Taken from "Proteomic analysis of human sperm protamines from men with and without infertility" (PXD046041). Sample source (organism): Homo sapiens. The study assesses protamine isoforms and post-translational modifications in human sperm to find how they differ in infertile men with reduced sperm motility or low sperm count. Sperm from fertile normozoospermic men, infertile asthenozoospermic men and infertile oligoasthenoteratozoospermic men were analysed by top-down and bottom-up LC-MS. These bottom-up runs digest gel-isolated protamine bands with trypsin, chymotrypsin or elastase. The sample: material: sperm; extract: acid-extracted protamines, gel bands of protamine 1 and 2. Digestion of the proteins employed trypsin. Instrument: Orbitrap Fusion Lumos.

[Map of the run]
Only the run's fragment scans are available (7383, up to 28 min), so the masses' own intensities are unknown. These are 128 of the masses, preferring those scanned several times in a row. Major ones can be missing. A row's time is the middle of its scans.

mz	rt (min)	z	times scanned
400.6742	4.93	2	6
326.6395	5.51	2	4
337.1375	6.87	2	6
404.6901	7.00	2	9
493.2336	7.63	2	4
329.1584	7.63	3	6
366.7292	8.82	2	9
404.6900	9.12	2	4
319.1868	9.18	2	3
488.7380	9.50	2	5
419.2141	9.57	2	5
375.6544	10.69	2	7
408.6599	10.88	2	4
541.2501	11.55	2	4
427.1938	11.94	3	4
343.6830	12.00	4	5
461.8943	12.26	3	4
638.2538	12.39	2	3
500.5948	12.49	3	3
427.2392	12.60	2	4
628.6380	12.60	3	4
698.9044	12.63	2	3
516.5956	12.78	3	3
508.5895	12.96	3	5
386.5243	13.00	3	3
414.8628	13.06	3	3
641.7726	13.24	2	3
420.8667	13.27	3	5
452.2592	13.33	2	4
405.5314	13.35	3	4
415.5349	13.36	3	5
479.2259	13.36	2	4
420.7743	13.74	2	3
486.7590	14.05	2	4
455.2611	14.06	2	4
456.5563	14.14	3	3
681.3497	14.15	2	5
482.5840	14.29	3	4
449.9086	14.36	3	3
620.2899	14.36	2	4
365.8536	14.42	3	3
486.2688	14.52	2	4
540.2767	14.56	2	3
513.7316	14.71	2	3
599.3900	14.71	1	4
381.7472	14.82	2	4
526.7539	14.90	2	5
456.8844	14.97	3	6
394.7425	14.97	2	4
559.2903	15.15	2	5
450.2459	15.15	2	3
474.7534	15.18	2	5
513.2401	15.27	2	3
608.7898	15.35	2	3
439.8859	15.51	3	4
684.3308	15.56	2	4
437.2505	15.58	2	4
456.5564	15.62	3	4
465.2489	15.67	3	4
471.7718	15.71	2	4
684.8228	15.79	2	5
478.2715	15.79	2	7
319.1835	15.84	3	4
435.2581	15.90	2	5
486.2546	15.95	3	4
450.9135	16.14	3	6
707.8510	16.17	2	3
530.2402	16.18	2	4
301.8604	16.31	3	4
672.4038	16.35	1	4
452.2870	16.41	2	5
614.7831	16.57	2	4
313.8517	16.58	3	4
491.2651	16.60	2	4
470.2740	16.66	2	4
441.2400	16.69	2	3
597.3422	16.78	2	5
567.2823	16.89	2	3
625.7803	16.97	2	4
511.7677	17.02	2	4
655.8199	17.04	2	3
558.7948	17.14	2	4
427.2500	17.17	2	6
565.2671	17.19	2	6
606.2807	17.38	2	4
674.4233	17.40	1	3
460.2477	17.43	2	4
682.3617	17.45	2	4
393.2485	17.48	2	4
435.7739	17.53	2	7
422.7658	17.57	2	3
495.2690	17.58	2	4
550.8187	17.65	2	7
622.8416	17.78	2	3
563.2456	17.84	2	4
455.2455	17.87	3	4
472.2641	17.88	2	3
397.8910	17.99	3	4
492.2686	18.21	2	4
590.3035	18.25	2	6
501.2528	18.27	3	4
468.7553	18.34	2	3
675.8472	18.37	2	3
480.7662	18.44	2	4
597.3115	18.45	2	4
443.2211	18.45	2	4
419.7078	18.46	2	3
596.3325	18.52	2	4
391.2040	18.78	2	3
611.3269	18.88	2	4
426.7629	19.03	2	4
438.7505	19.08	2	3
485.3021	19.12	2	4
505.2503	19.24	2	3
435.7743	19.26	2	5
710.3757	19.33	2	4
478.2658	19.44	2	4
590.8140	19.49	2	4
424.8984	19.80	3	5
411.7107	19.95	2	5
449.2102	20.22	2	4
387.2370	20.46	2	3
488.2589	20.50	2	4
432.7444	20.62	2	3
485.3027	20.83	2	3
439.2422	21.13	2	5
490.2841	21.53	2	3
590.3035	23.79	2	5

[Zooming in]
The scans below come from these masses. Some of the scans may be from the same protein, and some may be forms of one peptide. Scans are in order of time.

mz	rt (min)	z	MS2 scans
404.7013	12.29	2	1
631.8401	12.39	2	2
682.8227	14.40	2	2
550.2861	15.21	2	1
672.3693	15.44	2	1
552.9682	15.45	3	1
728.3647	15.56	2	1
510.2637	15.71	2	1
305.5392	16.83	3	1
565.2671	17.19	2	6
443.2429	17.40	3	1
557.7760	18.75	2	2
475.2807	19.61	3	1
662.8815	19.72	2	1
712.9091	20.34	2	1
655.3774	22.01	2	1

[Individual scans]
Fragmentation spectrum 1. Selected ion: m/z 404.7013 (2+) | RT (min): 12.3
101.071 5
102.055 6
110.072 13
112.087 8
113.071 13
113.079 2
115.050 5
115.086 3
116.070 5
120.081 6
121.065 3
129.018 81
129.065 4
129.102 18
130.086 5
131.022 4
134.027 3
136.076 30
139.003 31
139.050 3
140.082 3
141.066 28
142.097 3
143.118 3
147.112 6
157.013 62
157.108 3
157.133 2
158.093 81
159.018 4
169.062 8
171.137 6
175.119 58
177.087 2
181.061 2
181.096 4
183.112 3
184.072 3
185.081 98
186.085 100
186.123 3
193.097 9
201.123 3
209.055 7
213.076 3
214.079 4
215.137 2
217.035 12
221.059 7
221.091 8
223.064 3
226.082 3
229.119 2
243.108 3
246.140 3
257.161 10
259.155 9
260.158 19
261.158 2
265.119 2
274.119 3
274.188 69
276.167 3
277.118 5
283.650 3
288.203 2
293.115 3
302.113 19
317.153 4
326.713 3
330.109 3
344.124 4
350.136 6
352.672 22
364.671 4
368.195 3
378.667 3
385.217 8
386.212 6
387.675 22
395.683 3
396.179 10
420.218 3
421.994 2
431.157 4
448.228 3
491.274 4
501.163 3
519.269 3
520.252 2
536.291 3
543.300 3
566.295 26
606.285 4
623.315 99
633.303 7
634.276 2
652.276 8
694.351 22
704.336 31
Peptide matches:
1. NAGYEVR (highly likely)
Protein: Testis-specific H1 histone (H1-7, Q75WM6)
Assignments: 101.07: AG-CO internal | 102.06: imm. E | 112.09: imm. R-NH3 | 129.07: AG internal | 136.08: imm. Y | 157.11: y1-H2O | 158.09: a2 | 169.06: b2-NH3 | 175.12: y1 | 186.09: b2 | 193.10: GY-CO internal | 201.12: EV-CO internal | 221.09: GY internal | 226.08: b3-NH3 | 229.12: EV internal | 243.11: b3 | 257.16: y2-NH3 | 265.12: YE-CO internal | 274.19: y2 | 283.65: y4++ | 293.12: YE internal | 350.14: GYE internal | 385.22: y3-H2O | 566.30: y4 | 606.29: y5-NH3 | 623.32: y5 | 634.28: b6 | 694.35: y6

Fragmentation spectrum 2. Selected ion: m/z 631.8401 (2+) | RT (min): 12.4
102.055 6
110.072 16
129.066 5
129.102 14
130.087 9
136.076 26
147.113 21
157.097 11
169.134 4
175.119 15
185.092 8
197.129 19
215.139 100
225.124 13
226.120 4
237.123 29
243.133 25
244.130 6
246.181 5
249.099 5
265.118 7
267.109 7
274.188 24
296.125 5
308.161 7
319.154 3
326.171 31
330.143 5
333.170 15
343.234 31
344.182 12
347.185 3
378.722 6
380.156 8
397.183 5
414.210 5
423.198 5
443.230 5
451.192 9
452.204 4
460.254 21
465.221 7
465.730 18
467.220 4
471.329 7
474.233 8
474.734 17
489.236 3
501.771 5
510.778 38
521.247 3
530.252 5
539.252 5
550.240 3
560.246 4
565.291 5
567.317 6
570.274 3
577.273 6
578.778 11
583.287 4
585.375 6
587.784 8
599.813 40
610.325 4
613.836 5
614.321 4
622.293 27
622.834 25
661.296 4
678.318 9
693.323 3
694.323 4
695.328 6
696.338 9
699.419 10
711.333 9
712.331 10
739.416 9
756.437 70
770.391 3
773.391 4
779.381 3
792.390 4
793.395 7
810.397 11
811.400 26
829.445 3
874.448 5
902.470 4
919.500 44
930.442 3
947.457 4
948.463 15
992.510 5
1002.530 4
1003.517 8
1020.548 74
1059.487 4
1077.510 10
Peptide matches:
1. EITYGNNKPVK (almost certain)
Protein: Acrosin (ACR, P10323)
Assignments: 102.06: a1 | 129.10: y1-H2O | 130.09: y1-NH3 | 136.08: imm. Y | 147.11: y1 | 169.13: PV-CO internal | 197.13: PV internal | 215.14: a2 | 225.12: b2-H2O | 237.12: TY-CO internal | 243.13: b2 | 246.18: y2 | 265.12: TY internal | 326.17: b3-H2O | 343.23: y3 | 344.18: b3 | 378.72: y7++ | 414.21: GNNK internal | 460.25: y8++ | 471.33: y4 | 489.24: b4-H2O | 501.77: y9-H2O++ | 510.78: y9++ | 567.32: y10++ | 585.38: y5 | 622.83: precursor-H2O++ | 699.42: y6 | 739.42: y7-NH3 | 756.44: y7 | 902.47: y8-NH3 | 919.50: y8 | 1002.53: y9-H2O | 1003.52: y9-NH3 | 1020.55: y9

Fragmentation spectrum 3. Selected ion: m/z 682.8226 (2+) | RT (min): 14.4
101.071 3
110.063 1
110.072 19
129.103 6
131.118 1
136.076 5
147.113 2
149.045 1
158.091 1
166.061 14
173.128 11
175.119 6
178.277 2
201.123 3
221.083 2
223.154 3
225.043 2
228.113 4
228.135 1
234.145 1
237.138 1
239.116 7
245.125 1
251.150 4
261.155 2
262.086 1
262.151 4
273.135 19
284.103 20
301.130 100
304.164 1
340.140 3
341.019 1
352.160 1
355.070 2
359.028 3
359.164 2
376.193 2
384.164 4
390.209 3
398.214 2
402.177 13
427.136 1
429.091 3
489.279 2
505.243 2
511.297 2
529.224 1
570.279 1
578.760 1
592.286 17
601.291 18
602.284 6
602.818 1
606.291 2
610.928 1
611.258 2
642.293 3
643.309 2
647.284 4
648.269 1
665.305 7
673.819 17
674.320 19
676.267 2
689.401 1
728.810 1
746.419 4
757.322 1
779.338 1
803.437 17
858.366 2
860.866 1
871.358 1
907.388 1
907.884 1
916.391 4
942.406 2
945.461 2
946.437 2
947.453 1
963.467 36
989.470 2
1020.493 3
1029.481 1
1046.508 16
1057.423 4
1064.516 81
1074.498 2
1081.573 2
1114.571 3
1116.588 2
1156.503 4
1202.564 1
Peptide matches:
1. YHTC(cam)GGSLLNSR (almost certain)
Protein: Acrosin (ACR, P10323)
Assignments: 110.07: imm. H | 136.08: imm. Y | 158.09: y1-NH3 | 173.13: SL-CO internal | 175.12: y1 | 201.12: SL internal | 228.14: LN internal | 239.12: HT internal | 245.13: y2-NH3 | 262.09: TC(cam) internal | 262.15: y2 | 273.14: a2 | 301.13: b2 | 359.16: y3-NH3 | 376.19: y3 | 384.16: b3-H2O | 402.18: b3 | 489.28: y4 | 592.29: y11-H2O++ | 601.29: y11++ | 673.82: precursor-H2O++ | 674.32: precursor-H2O++ iso1 | 689.40: y6 | 746.42: y7 | 803.44: y8 | 945.46: y9-H2O | 946.44: y9-NH3 | 963.47: y9 | 1046.51: y10-H2O | 1064.52: y10

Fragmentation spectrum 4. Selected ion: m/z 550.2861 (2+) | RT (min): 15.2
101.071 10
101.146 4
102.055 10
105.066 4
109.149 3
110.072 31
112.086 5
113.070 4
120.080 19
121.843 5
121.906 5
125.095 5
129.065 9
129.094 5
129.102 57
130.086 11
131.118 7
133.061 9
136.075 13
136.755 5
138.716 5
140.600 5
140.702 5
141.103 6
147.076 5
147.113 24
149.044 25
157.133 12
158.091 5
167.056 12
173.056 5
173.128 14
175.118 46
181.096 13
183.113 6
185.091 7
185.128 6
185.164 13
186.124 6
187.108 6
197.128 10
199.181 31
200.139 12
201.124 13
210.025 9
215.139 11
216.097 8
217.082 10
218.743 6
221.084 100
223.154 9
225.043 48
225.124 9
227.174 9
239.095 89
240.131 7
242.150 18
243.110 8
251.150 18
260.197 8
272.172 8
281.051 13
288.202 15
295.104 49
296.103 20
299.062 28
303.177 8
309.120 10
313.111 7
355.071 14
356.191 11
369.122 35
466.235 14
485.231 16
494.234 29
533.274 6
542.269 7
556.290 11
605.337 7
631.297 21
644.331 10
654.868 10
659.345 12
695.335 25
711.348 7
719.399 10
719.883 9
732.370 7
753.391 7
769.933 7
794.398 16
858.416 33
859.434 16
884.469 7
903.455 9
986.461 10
Peptide matches:
1. IQNIHFGDR (almost certain)
Protein: BPI fold-containing family A member 3 (BPIFA3, Q9BQP9)
Assignments: 101.07: imm. Q | 110.07: imm. H | 112.09: imm. R-NH3 | 120.08: imm. F | 158.09: y1-NH3 | 175.12: y1 | 225.12: b2-NH3 | 242.15: b2 | 356.19: b3 | 485.23: y8-NH3++ | 494.23: y4 | 631.30: y5 | 753.39: b6 | 858.42: y7 | 986.46: y8

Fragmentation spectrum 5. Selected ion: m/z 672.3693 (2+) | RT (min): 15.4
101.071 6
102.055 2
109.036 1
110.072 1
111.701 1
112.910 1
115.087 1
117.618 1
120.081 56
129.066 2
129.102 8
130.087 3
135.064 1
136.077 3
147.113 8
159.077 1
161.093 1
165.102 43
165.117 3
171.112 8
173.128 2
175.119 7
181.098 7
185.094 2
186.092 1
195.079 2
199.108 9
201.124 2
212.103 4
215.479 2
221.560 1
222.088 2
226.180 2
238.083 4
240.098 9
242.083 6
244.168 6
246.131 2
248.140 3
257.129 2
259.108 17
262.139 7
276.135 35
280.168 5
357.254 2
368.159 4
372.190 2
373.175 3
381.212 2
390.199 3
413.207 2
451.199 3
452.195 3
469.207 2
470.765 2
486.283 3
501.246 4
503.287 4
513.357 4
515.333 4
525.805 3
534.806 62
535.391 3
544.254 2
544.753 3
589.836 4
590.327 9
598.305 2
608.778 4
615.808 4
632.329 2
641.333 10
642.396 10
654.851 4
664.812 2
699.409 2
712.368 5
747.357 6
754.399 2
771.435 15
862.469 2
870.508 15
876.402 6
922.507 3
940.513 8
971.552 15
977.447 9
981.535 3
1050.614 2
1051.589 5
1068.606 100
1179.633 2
Peptide matches:
1. FQPTVEERPLK (almost certain)
Protein: Spermatid maturation protein 1 (SPEM1, Q8N4L4)
Assignments: 101.07: imm. Q | 102.06: imm. E | 120.08: imm. F | 129.10: y1-H2O | 130.09: y1-NH3 | 147.11: y1 | 171.11: PT-CO internal | 173.13: TV-CO internal | 181.10: PT-H2O internal | 199.11: PT internal | 201.12: TV internal | 248.14: a2 | 259.11: b2-NH3 | 276.14: b2 | 357.25: y3 | 486.28: y8++ | 513.36: y4 | 525.81: y9-H2O++ | 534.81: y9++ | 589.84: y10-H2O++ | 590.33: y10-NH3++ | 642.40: y5 | 712.37: PTVEER internal | 754.40: y6-NH3 | 771.44: y6 | 870.51: y7 | 971.55: y8 | 1050.61: y9-H2O | 1051.59: y9-NH3 | 1068.61: y9 | 1179.63: b10-H2O

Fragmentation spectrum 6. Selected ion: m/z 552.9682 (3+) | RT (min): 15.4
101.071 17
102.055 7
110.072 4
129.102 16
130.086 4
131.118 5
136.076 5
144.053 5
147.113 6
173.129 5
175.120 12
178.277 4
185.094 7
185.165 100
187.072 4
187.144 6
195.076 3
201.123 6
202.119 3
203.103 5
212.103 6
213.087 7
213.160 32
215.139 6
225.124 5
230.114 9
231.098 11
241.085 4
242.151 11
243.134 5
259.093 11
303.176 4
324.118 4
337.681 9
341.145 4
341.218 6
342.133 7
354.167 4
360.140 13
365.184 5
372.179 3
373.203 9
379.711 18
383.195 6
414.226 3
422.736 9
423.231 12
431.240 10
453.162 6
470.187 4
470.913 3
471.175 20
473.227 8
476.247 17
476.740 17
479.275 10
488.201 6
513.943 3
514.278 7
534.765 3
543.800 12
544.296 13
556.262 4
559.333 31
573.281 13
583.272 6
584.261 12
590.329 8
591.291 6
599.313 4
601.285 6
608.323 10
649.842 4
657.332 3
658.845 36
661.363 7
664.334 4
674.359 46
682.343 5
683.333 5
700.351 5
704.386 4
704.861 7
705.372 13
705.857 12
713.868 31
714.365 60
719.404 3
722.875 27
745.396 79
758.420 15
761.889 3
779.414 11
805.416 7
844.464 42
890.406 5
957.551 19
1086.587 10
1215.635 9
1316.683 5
Peptide matches:
1. LNITEEQQ(deam)AVLNRK (less likely)
2. LNITEEQ(deam)QAVLNRK (less likely)
3. LNITEEQQAVLN(deam)RK (less likely)
Localization is not certain.
Protein: Echinoderm microtubule-associated protein-like 1 (EML1, O00423), if the peptide is right
Assignments for the first candidate: 101.07: imm. Q | 102.06: imm. E | 129.10: y1-H2O | 130.09: y1-NH3 | 147.11: y1 | 341.22: b3 | 479.28: y8++ | 543.80: y9++ | 599.31: y10-H2O++ | 608.32: y10++ | 649.84: y11-H2O++ | 658.85: y11++ | 682.34: b6-H2O | 683.33: b6-NH3 | 700.35: b6 | 957.55: y8 | 1086.59: y9 | 1215.64: y10 | 1316.68: y11

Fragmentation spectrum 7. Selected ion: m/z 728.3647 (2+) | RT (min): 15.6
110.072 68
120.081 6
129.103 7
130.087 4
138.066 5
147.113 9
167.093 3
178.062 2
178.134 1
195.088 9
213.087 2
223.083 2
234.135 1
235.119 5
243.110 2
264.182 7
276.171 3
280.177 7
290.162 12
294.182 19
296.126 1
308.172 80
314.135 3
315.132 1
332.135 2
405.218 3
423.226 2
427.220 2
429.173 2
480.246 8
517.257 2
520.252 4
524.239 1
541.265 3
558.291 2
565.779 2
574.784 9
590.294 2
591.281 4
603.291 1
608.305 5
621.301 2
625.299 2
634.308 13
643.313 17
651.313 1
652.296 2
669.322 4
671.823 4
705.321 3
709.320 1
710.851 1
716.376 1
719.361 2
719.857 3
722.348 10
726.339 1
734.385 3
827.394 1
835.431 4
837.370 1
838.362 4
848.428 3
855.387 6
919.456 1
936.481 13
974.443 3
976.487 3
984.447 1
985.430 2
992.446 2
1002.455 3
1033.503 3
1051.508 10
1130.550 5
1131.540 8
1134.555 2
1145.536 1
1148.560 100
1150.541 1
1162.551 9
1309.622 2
Peptide matches:
1. LGHPDTLNQGEFK (almost certain)
Protein: Protein S100-A9 (S100A9, P06702)
Assignments: 110.07: imm. H | 120.08: imm. F | 129.10: y1-H2O | 130.09: y1-NH3 | 147.11: y1 | 167.09: GH-CO internal | 195.09: GH internal | 213.09: PD internal | 235.12: HP internal | 243.11: NQ internal | 276.17: y2-H2O | 280.18: a3 | 290.16: b3-H2O | 294.18: y2 | 296.13: PDT-H2O internal | 308.17: b3 | 314.14: PDT internal | 315.13: QGE internal | 423.23: y3 | 427.22: PDTL internal | 429.17: NQGE internal | 480.25: y4 | 517.26: b10++ | 520.25: b5 | 541.27: PDTLN internal | 565.78: y10-H2O++ | 574.78: y10++ | 590.29: y5-H2O | 591.28: y5-NH3 | 603.29: b6-H2O | 608.31: y5 | 621.30: b6 | 634.31: y11-H2O++ | 643.31: y11++ | 669.32: PDTLNQ internal | 671.82: y12++ | 705.32: y6-NH3 | 716.38: b7-H2O | 719.36: precursor-H2O++ | 719.86: precursor-NH3++ | 722.35: y6 | 734.39: b7 | 835.43: y7 | 848.43: b8 | 919.46: y8-NH3 | 936.48: y8 | 976.49: b9 | 1033.50: b10 | 1051.51: y9 | 1130.55: y10-H2O | 1131.54: y10-NH3 | 1134.56: a11 | 1148.56: y10 | 1162.55: b11 | 1309.62: b12

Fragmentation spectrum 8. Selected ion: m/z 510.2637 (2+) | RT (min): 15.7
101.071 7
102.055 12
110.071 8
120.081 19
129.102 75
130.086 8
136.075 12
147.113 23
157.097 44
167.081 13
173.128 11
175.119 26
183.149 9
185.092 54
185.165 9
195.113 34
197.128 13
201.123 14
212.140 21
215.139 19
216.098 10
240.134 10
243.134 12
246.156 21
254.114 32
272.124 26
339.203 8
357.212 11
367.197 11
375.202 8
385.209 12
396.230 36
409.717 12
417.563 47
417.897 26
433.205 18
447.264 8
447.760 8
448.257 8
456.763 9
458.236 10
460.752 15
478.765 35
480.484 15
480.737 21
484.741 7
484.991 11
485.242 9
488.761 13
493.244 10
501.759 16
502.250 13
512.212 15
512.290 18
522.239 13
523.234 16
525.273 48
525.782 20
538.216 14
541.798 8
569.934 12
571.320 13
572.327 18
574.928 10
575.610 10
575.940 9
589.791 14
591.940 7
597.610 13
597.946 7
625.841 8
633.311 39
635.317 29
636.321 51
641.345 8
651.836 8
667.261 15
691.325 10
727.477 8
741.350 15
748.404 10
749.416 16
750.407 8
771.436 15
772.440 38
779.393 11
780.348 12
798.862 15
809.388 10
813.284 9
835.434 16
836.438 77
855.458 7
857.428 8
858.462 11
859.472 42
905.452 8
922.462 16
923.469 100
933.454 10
Peptide matches:
1. PSSILM(ox)EAR (almost certain)
Protein: Acrosin (ACR, P10323)
Assignments: 102.06: imm. E | 157.10: a2 | 167.08: b2-H2O | 175.12: y1 | 185.09: b2 | 246.16: y2 | 254.11: b3-H2O | 272.12: b3 | 357.21: a4 | 367.20: b4-H2O | 375.20: y3 | 385.21: b4 | 458.24: y4-CH4SO | 501.76: precursor-NH3++ | 522.24: y4 | 571.32: y5-CH4SO | 635.32: y5 | 748.40: y6 | 771.44: y7-CH4SO | 835.43: y7 | 905.45: y8-NH3 | 922.46: y8

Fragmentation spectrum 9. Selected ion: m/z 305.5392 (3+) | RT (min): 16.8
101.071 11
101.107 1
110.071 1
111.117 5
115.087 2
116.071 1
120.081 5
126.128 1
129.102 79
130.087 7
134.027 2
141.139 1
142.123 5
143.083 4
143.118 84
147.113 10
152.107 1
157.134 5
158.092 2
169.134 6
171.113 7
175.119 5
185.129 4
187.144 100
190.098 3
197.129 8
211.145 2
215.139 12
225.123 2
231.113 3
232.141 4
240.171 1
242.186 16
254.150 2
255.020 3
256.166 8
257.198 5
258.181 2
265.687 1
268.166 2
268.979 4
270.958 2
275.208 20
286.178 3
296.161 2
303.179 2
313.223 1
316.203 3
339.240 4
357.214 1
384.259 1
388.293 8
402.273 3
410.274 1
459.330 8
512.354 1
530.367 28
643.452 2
Peptide matches:
1. GLTLAALKK (almost certain)
Protein: Testis-specific H1 histone (H1-7, Q75WM6)
Assignments: 101.11: imm. K | 129.10: y1-H2O | 130.09: y1-NH3 | 143.12: a2 | 147.11: y1 | 171.11: b2 | 254.15: b3-H2O | 256.17: LAA internal | 257.20: y2-H2O | 258.18: y2-NH3 | 265.69: y5++ | 268.17: TLA-H2O internal | 275.21: y2 | 286.18: TLA internal | 313.22: ALK internal | 357.21: TLAA internal | 384.26: AALK internal | 388.29: y3 | 459.33: y4 | 530.37: y5 | 643.45: y6

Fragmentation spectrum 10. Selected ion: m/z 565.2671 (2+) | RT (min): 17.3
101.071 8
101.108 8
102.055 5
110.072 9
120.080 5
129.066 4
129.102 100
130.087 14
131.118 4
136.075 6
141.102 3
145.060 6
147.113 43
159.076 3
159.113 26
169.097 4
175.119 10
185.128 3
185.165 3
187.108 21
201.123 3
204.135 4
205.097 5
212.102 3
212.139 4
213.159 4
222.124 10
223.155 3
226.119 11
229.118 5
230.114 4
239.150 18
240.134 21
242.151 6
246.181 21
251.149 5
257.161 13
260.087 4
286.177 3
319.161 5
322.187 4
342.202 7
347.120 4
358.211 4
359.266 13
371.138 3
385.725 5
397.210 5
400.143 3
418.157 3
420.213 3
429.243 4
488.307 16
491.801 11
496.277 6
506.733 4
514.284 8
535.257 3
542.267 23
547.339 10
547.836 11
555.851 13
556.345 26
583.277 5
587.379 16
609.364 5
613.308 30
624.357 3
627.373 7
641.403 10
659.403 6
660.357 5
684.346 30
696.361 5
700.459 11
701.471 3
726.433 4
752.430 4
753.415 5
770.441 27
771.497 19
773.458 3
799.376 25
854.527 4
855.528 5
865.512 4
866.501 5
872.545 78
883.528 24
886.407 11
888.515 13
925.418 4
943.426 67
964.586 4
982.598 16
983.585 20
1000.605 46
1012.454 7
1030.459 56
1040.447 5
Peptide matches:
1. VSGSDAAGYFR (almost certain)
Protein: Testis-specific H1 histone (H1-7, Q75WM6)
Assignments: 120.08: imm. F | 136.08: imm. Y | 159.11: a2 | 169.10: b2-H2O | 175.12: y1 | 187.11: b2 | 226.12: b3-H2O | 260.09: GSD internal | 322.19: y2 | 347.12: SGSD internal | 506.73: y10-H2O++ | 542.27: y4 | 613.31: y5 | 684.35: y6 | 799.38: y7 | 886.41: y8 | 925.42: y9-H2O | 943.43: y9 | 1012.45: y10-H2O | 1030.46: y10

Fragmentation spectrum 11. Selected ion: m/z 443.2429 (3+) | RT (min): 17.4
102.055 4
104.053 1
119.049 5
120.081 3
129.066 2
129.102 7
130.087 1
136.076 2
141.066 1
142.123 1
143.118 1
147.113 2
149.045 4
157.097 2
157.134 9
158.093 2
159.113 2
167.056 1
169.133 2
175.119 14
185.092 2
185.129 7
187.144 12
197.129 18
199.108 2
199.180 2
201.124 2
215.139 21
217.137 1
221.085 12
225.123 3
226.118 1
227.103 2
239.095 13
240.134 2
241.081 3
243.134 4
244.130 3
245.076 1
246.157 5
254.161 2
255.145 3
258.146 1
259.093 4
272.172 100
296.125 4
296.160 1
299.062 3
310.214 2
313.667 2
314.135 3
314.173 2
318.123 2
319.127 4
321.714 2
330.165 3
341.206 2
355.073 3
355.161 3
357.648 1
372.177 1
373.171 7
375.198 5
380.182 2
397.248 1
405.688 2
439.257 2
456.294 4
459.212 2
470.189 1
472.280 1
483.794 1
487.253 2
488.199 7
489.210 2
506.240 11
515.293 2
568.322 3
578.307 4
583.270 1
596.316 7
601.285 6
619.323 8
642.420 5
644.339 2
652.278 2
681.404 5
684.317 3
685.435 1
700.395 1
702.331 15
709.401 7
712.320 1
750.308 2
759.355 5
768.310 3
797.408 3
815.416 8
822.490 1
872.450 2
Relative to scan 8, the neutral mass is about 308.19 Da heavier. Shared peaks include that scan's y1, y2 and y3.
Peptide matches:
1. APRPSSILMEAR (highly likely)
Protein: Acrosin (ACR, P10323)
Assignments: 102.06: imm. E | 104.05: imm. M | 158.09: y1-NH3 | 175.12: y1 | 246.16: y2 | 255.15: b5++ | 375.20: y3 | 489.21: y4-NH3 | 506.24: y4 | 568.32: a6 | 578.31: b6-H2O | 596.32: b6 | 619.32: y5 | 681.40: a7 | 709.40: b7 | 822.49: b8

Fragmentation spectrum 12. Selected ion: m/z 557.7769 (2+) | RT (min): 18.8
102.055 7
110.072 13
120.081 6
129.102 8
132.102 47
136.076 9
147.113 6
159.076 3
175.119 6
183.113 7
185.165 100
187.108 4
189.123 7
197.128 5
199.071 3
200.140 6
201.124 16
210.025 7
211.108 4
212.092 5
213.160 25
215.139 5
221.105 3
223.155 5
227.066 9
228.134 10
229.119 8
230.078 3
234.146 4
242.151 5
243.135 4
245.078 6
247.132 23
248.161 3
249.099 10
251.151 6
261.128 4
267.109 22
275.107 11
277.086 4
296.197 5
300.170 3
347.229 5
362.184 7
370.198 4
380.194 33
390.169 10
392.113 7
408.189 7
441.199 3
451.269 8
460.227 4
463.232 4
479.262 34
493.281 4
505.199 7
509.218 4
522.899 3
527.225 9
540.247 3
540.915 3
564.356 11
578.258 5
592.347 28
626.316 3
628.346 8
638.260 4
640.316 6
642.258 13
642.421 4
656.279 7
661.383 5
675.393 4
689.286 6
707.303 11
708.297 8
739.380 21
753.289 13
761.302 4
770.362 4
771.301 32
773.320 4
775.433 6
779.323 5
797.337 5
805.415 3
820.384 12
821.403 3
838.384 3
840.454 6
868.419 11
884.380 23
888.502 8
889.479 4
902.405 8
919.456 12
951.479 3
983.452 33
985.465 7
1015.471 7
Peptide matches:
1. VIEHIM(ox)EDL (almost certain)
Protein: Protein S100-A9 (S100A9, P06702)
Assignments: 102.06: imm. E | 110.07: imm. H | 132.10: y1 | 185.17: a2 | 213.16: b2 | 215.14: IE-CO internal | 223.16: HI-CO internal | 227.07: ED-H2O internal | 229.12: y2-H2O | 243.14: IE internal | 245.08: ED internal | 247.13: y2 | 249.10: EH-H2O internal | 251.15: HI internal | 261.13: IM(ox) internal | 267.11: EH internal | 277.09: M(ox)E internal | 362.18: IEH-H2O internal | 370.20: b6++ | 380.19: IEH internal | 390.17: IM(ox)E internal | 392.11: M(ox)ED internal | 451.27: a4 | 479.26: b4 | 493.28: IEHI internal | 505.20: y4-H2O | 592.35: b5 | 739.38: b6 | 868.42: b7 | 884.38: y7-H2O | 902.41: y7 | 919.46: b8-CH4SO | 951.48: y8-CH4SO | 983.45: b8 | 1015.47: y8

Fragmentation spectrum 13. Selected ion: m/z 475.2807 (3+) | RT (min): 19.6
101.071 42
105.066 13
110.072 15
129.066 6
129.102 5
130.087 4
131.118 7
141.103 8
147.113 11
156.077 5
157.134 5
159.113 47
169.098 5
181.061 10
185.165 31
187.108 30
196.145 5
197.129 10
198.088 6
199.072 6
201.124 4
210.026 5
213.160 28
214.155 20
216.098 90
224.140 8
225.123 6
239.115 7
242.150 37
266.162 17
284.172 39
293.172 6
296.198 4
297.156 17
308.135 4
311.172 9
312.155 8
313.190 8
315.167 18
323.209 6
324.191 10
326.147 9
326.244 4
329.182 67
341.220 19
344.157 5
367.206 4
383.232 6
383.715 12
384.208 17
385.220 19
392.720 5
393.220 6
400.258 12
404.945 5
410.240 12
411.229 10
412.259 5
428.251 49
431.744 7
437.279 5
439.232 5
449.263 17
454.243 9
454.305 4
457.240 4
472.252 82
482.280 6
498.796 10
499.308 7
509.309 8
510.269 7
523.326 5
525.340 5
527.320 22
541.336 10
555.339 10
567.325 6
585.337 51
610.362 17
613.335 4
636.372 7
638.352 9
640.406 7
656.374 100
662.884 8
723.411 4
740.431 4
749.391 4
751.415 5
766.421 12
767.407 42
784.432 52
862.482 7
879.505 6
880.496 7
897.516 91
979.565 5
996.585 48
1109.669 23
Peptide matches:
1. VSQLVLQAISTHK (almost certain)
Protein: Testis-specific H1 histone (H1-7, Q75WM6)
Assignments: 101.07: imm. Q | 110.07: imm. H | 129.10: y1-H2O | 130.09: y1-NH3 | 147.11: y1 | 159.11: a2 | 169.10: b2-H2O | 185.17: LV-CO internal | 187.11: b2 | 198.09: SQ-H2O internal | 201.12: IS internal | 213.16: LV internal | 214.16: QL-CO internal | 216.10: SQ internal | 239.12: TH internal | 242.15: QL internal | 266.16: y2-H2O | 284.17: y2 | 293.17: y5++ | 297.16: b3-H2O | 308.14: STH-H2O internal | 311.17: SQL-H2O internal | 313.19: LQA internal | 315.17: b3 | 326.15: STH internal | 326.24: LVL internal | 329.18: SQL internal | 341.22: QLV internal | 367.21: y3-H2O | 383.72: y7-H2O++ | 384.21: y7-NH3++ | 385.22: y3 | 392.72: y7++ | 400.26: a4 | 410.24: b4-H2O | 412.26: VLQA internal | 428.25: b4 | 439.23: ISTH internal | 449.26: y8++ | 454.24: y4-H2O | 454.31: QLVL internal | 472.25: y4 | 498.80: y9++ | 509.31: b5-H2O | 527.32: b5 | 555.34: y10++ | 567.33: y5-H2O | 585.34: y5 | 610.36: y11-H2O++ | 640.41: b6 | 656.37: y6 | 662.88: y12++ | 766.42: y7-H2O | 767.41: y7-NH3 | 784.43: y7 | 879.51: y8-H2O | 880.50: y8-NH3 | 897.52: y8 | 979.57: y9-NH3 | 996.59: y9 | 1109.67: y10

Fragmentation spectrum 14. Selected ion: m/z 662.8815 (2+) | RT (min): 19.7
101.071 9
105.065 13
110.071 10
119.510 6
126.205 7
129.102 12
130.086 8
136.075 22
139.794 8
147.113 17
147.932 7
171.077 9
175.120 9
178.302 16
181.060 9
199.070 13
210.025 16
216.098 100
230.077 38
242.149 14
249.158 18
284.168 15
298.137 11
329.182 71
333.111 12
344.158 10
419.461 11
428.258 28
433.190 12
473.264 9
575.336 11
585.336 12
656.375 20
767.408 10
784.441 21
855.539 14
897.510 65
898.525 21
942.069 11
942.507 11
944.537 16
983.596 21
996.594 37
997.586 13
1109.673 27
Compared with scan 13, this peptide measures about 99.07 Da lighter. The peaks in common include scan 13's y1, y2, y5, y6, y7, y8, y9 and y10. Shifted by that mass: scan 13's b3 to 216.10 (b2 here), b4 to 329.18 (b3 here), b5 to 428.26 (b4 here).
Peptide matches:
1. SQLVLQAISTHK (almost certain)
Protein: Testis-specific H1 histone (H1-7, Q75WM6)
Assignments: 101.07: imm. Q | 110.07: imm. H | 129.10: y1-H2O | 130.09: y1-NH3 | 147.11: y1 | 199.07: b2-NH3 | 216.10: b2 | 242.15: QL internal | 284.17: y2 | 329.18: b3 | 428.26: b4 | 585.34: y5 | 656.38: y6 | 767.41: y7-NH3 | 784.44: y7 | 897.51: y8 | 996.59: y9 | 1109.67: y10

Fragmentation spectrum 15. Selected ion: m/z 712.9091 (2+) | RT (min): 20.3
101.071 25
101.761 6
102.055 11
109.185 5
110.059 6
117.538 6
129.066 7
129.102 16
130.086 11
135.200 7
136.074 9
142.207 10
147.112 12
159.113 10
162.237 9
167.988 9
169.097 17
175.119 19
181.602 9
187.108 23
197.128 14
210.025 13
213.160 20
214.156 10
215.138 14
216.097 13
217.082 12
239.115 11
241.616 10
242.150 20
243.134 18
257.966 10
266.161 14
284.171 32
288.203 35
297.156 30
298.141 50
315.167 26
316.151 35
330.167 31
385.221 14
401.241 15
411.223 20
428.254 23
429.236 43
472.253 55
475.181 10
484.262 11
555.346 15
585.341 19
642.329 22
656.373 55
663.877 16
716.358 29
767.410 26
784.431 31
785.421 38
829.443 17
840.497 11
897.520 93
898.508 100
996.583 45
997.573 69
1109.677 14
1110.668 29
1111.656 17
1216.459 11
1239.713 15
Relative to scan 13, this peptide measures about 0.98 Da heavier. The peaks in common include scan 13's y4, y5, y6, y7, y8, y9, y10 and y10++. Shifted by that mass: that scan's b3 to 316.15, b4 to 429.24.
Peptide matches:
1. VSQ(deam)LVLQAISTHK (highly likely)
2. VSQLVLQ(deam)AISTHK (less likely)
Localization is not certain.
Protein: Testis-specific H1 histone (H1-7, Q75WM6)
Assignments for the first candidate: 101.07: imm. Q | 129.10: y1-H2O | 130.09: y1-NH3 | 147.11: y1 | 159.11: a2 | 169.10: b2-H2O | 187.11: b2 | 213.16: LV internal | 214.16: LQ-CO internal | 215.14: Q(deam)L-CO internal | 217.08: SQ(deam) internal | 239.12: TH internal | 242.15: LQ internal | 243.13: Q(deam)L internal | 266.16: y2-H2O | 284.17: y2 | 298.14: b3-H2O | 316.15: b3 | 330.17: SQ(deam)L internal | 385.22: y3 | 401.24: a4 | 411.22: b4-H2O | 429.24: b4 | 472.25: y4 | 555.35: y10++ | 585.34: y5 | 656.37: y6 | 767.41: y7-NH3 | 784.43: y7 | 840.50: b8 | 897.52: y8 | 996.58: y9 | 1109.68: y10

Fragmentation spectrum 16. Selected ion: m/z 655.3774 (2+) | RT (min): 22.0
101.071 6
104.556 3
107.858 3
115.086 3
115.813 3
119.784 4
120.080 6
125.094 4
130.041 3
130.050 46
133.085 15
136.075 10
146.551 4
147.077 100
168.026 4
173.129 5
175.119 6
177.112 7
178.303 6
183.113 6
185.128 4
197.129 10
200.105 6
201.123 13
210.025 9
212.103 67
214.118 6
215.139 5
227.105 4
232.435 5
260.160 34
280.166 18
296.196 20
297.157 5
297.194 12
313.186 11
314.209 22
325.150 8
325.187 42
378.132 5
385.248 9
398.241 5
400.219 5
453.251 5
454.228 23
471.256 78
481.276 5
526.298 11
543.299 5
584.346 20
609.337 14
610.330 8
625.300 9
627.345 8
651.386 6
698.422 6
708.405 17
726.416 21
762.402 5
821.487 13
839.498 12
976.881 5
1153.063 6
Peptide matches: none found

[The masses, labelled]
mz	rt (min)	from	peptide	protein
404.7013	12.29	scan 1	NAGYEVR	H1-7
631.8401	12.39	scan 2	EITYGNNKPVK	ACR
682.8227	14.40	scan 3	YHTC(cam)GGSLLNSR	ACR
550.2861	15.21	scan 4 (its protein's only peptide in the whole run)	IQNIHFGDR	BPIFA3 (rests on one peptide)
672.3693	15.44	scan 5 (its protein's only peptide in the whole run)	FQPTVEERPLK	SPEM1 (rests on one peptide)
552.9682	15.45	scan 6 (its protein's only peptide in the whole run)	LNITEEQQ(deam)AVLNRK (only a guess)	EML1, if the peptide is right (rests on one peptide)
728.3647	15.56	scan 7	LGHPDTLNQGEFK	S100A9
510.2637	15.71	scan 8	PSSILM(ox)EAR	ACR
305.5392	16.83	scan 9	GLTLAALKK	H1-7
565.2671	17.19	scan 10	VSGSDAAGYFR	H1-7
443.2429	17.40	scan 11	APRPSSILMEAR	ACR
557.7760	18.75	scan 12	VIEHIM(ox)EDL	S100A9
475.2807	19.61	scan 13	VSQLVLQAISTHK	H1-7
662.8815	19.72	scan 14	SQLVLQAISTHK	H1-7
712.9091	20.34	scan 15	VSQ(deam)LVLQAISTHK (site uncertain)	H1-7
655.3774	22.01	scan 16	no label	-

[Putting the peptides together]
- Scans 1, 9, 10, 13, 14 and 15: 5 peptides of Testis-specific H1 histone (H1-7, Q75WM6). These scans cover residues 60-81, 85-91 and 111-121 of its 255 residues.
- Scans 2, 3, 8 and 11: 4 peptides of Acrosin (ACR, P10323). These scans cover residues 70-81, 107-117 and 189-200 of its 421 residues.
- Scans 7 and 12: 2 peptides of Protein S100-A9 (S100A9, P06702). These scans cover residues 26-38 and 58-66 of its 114 residues.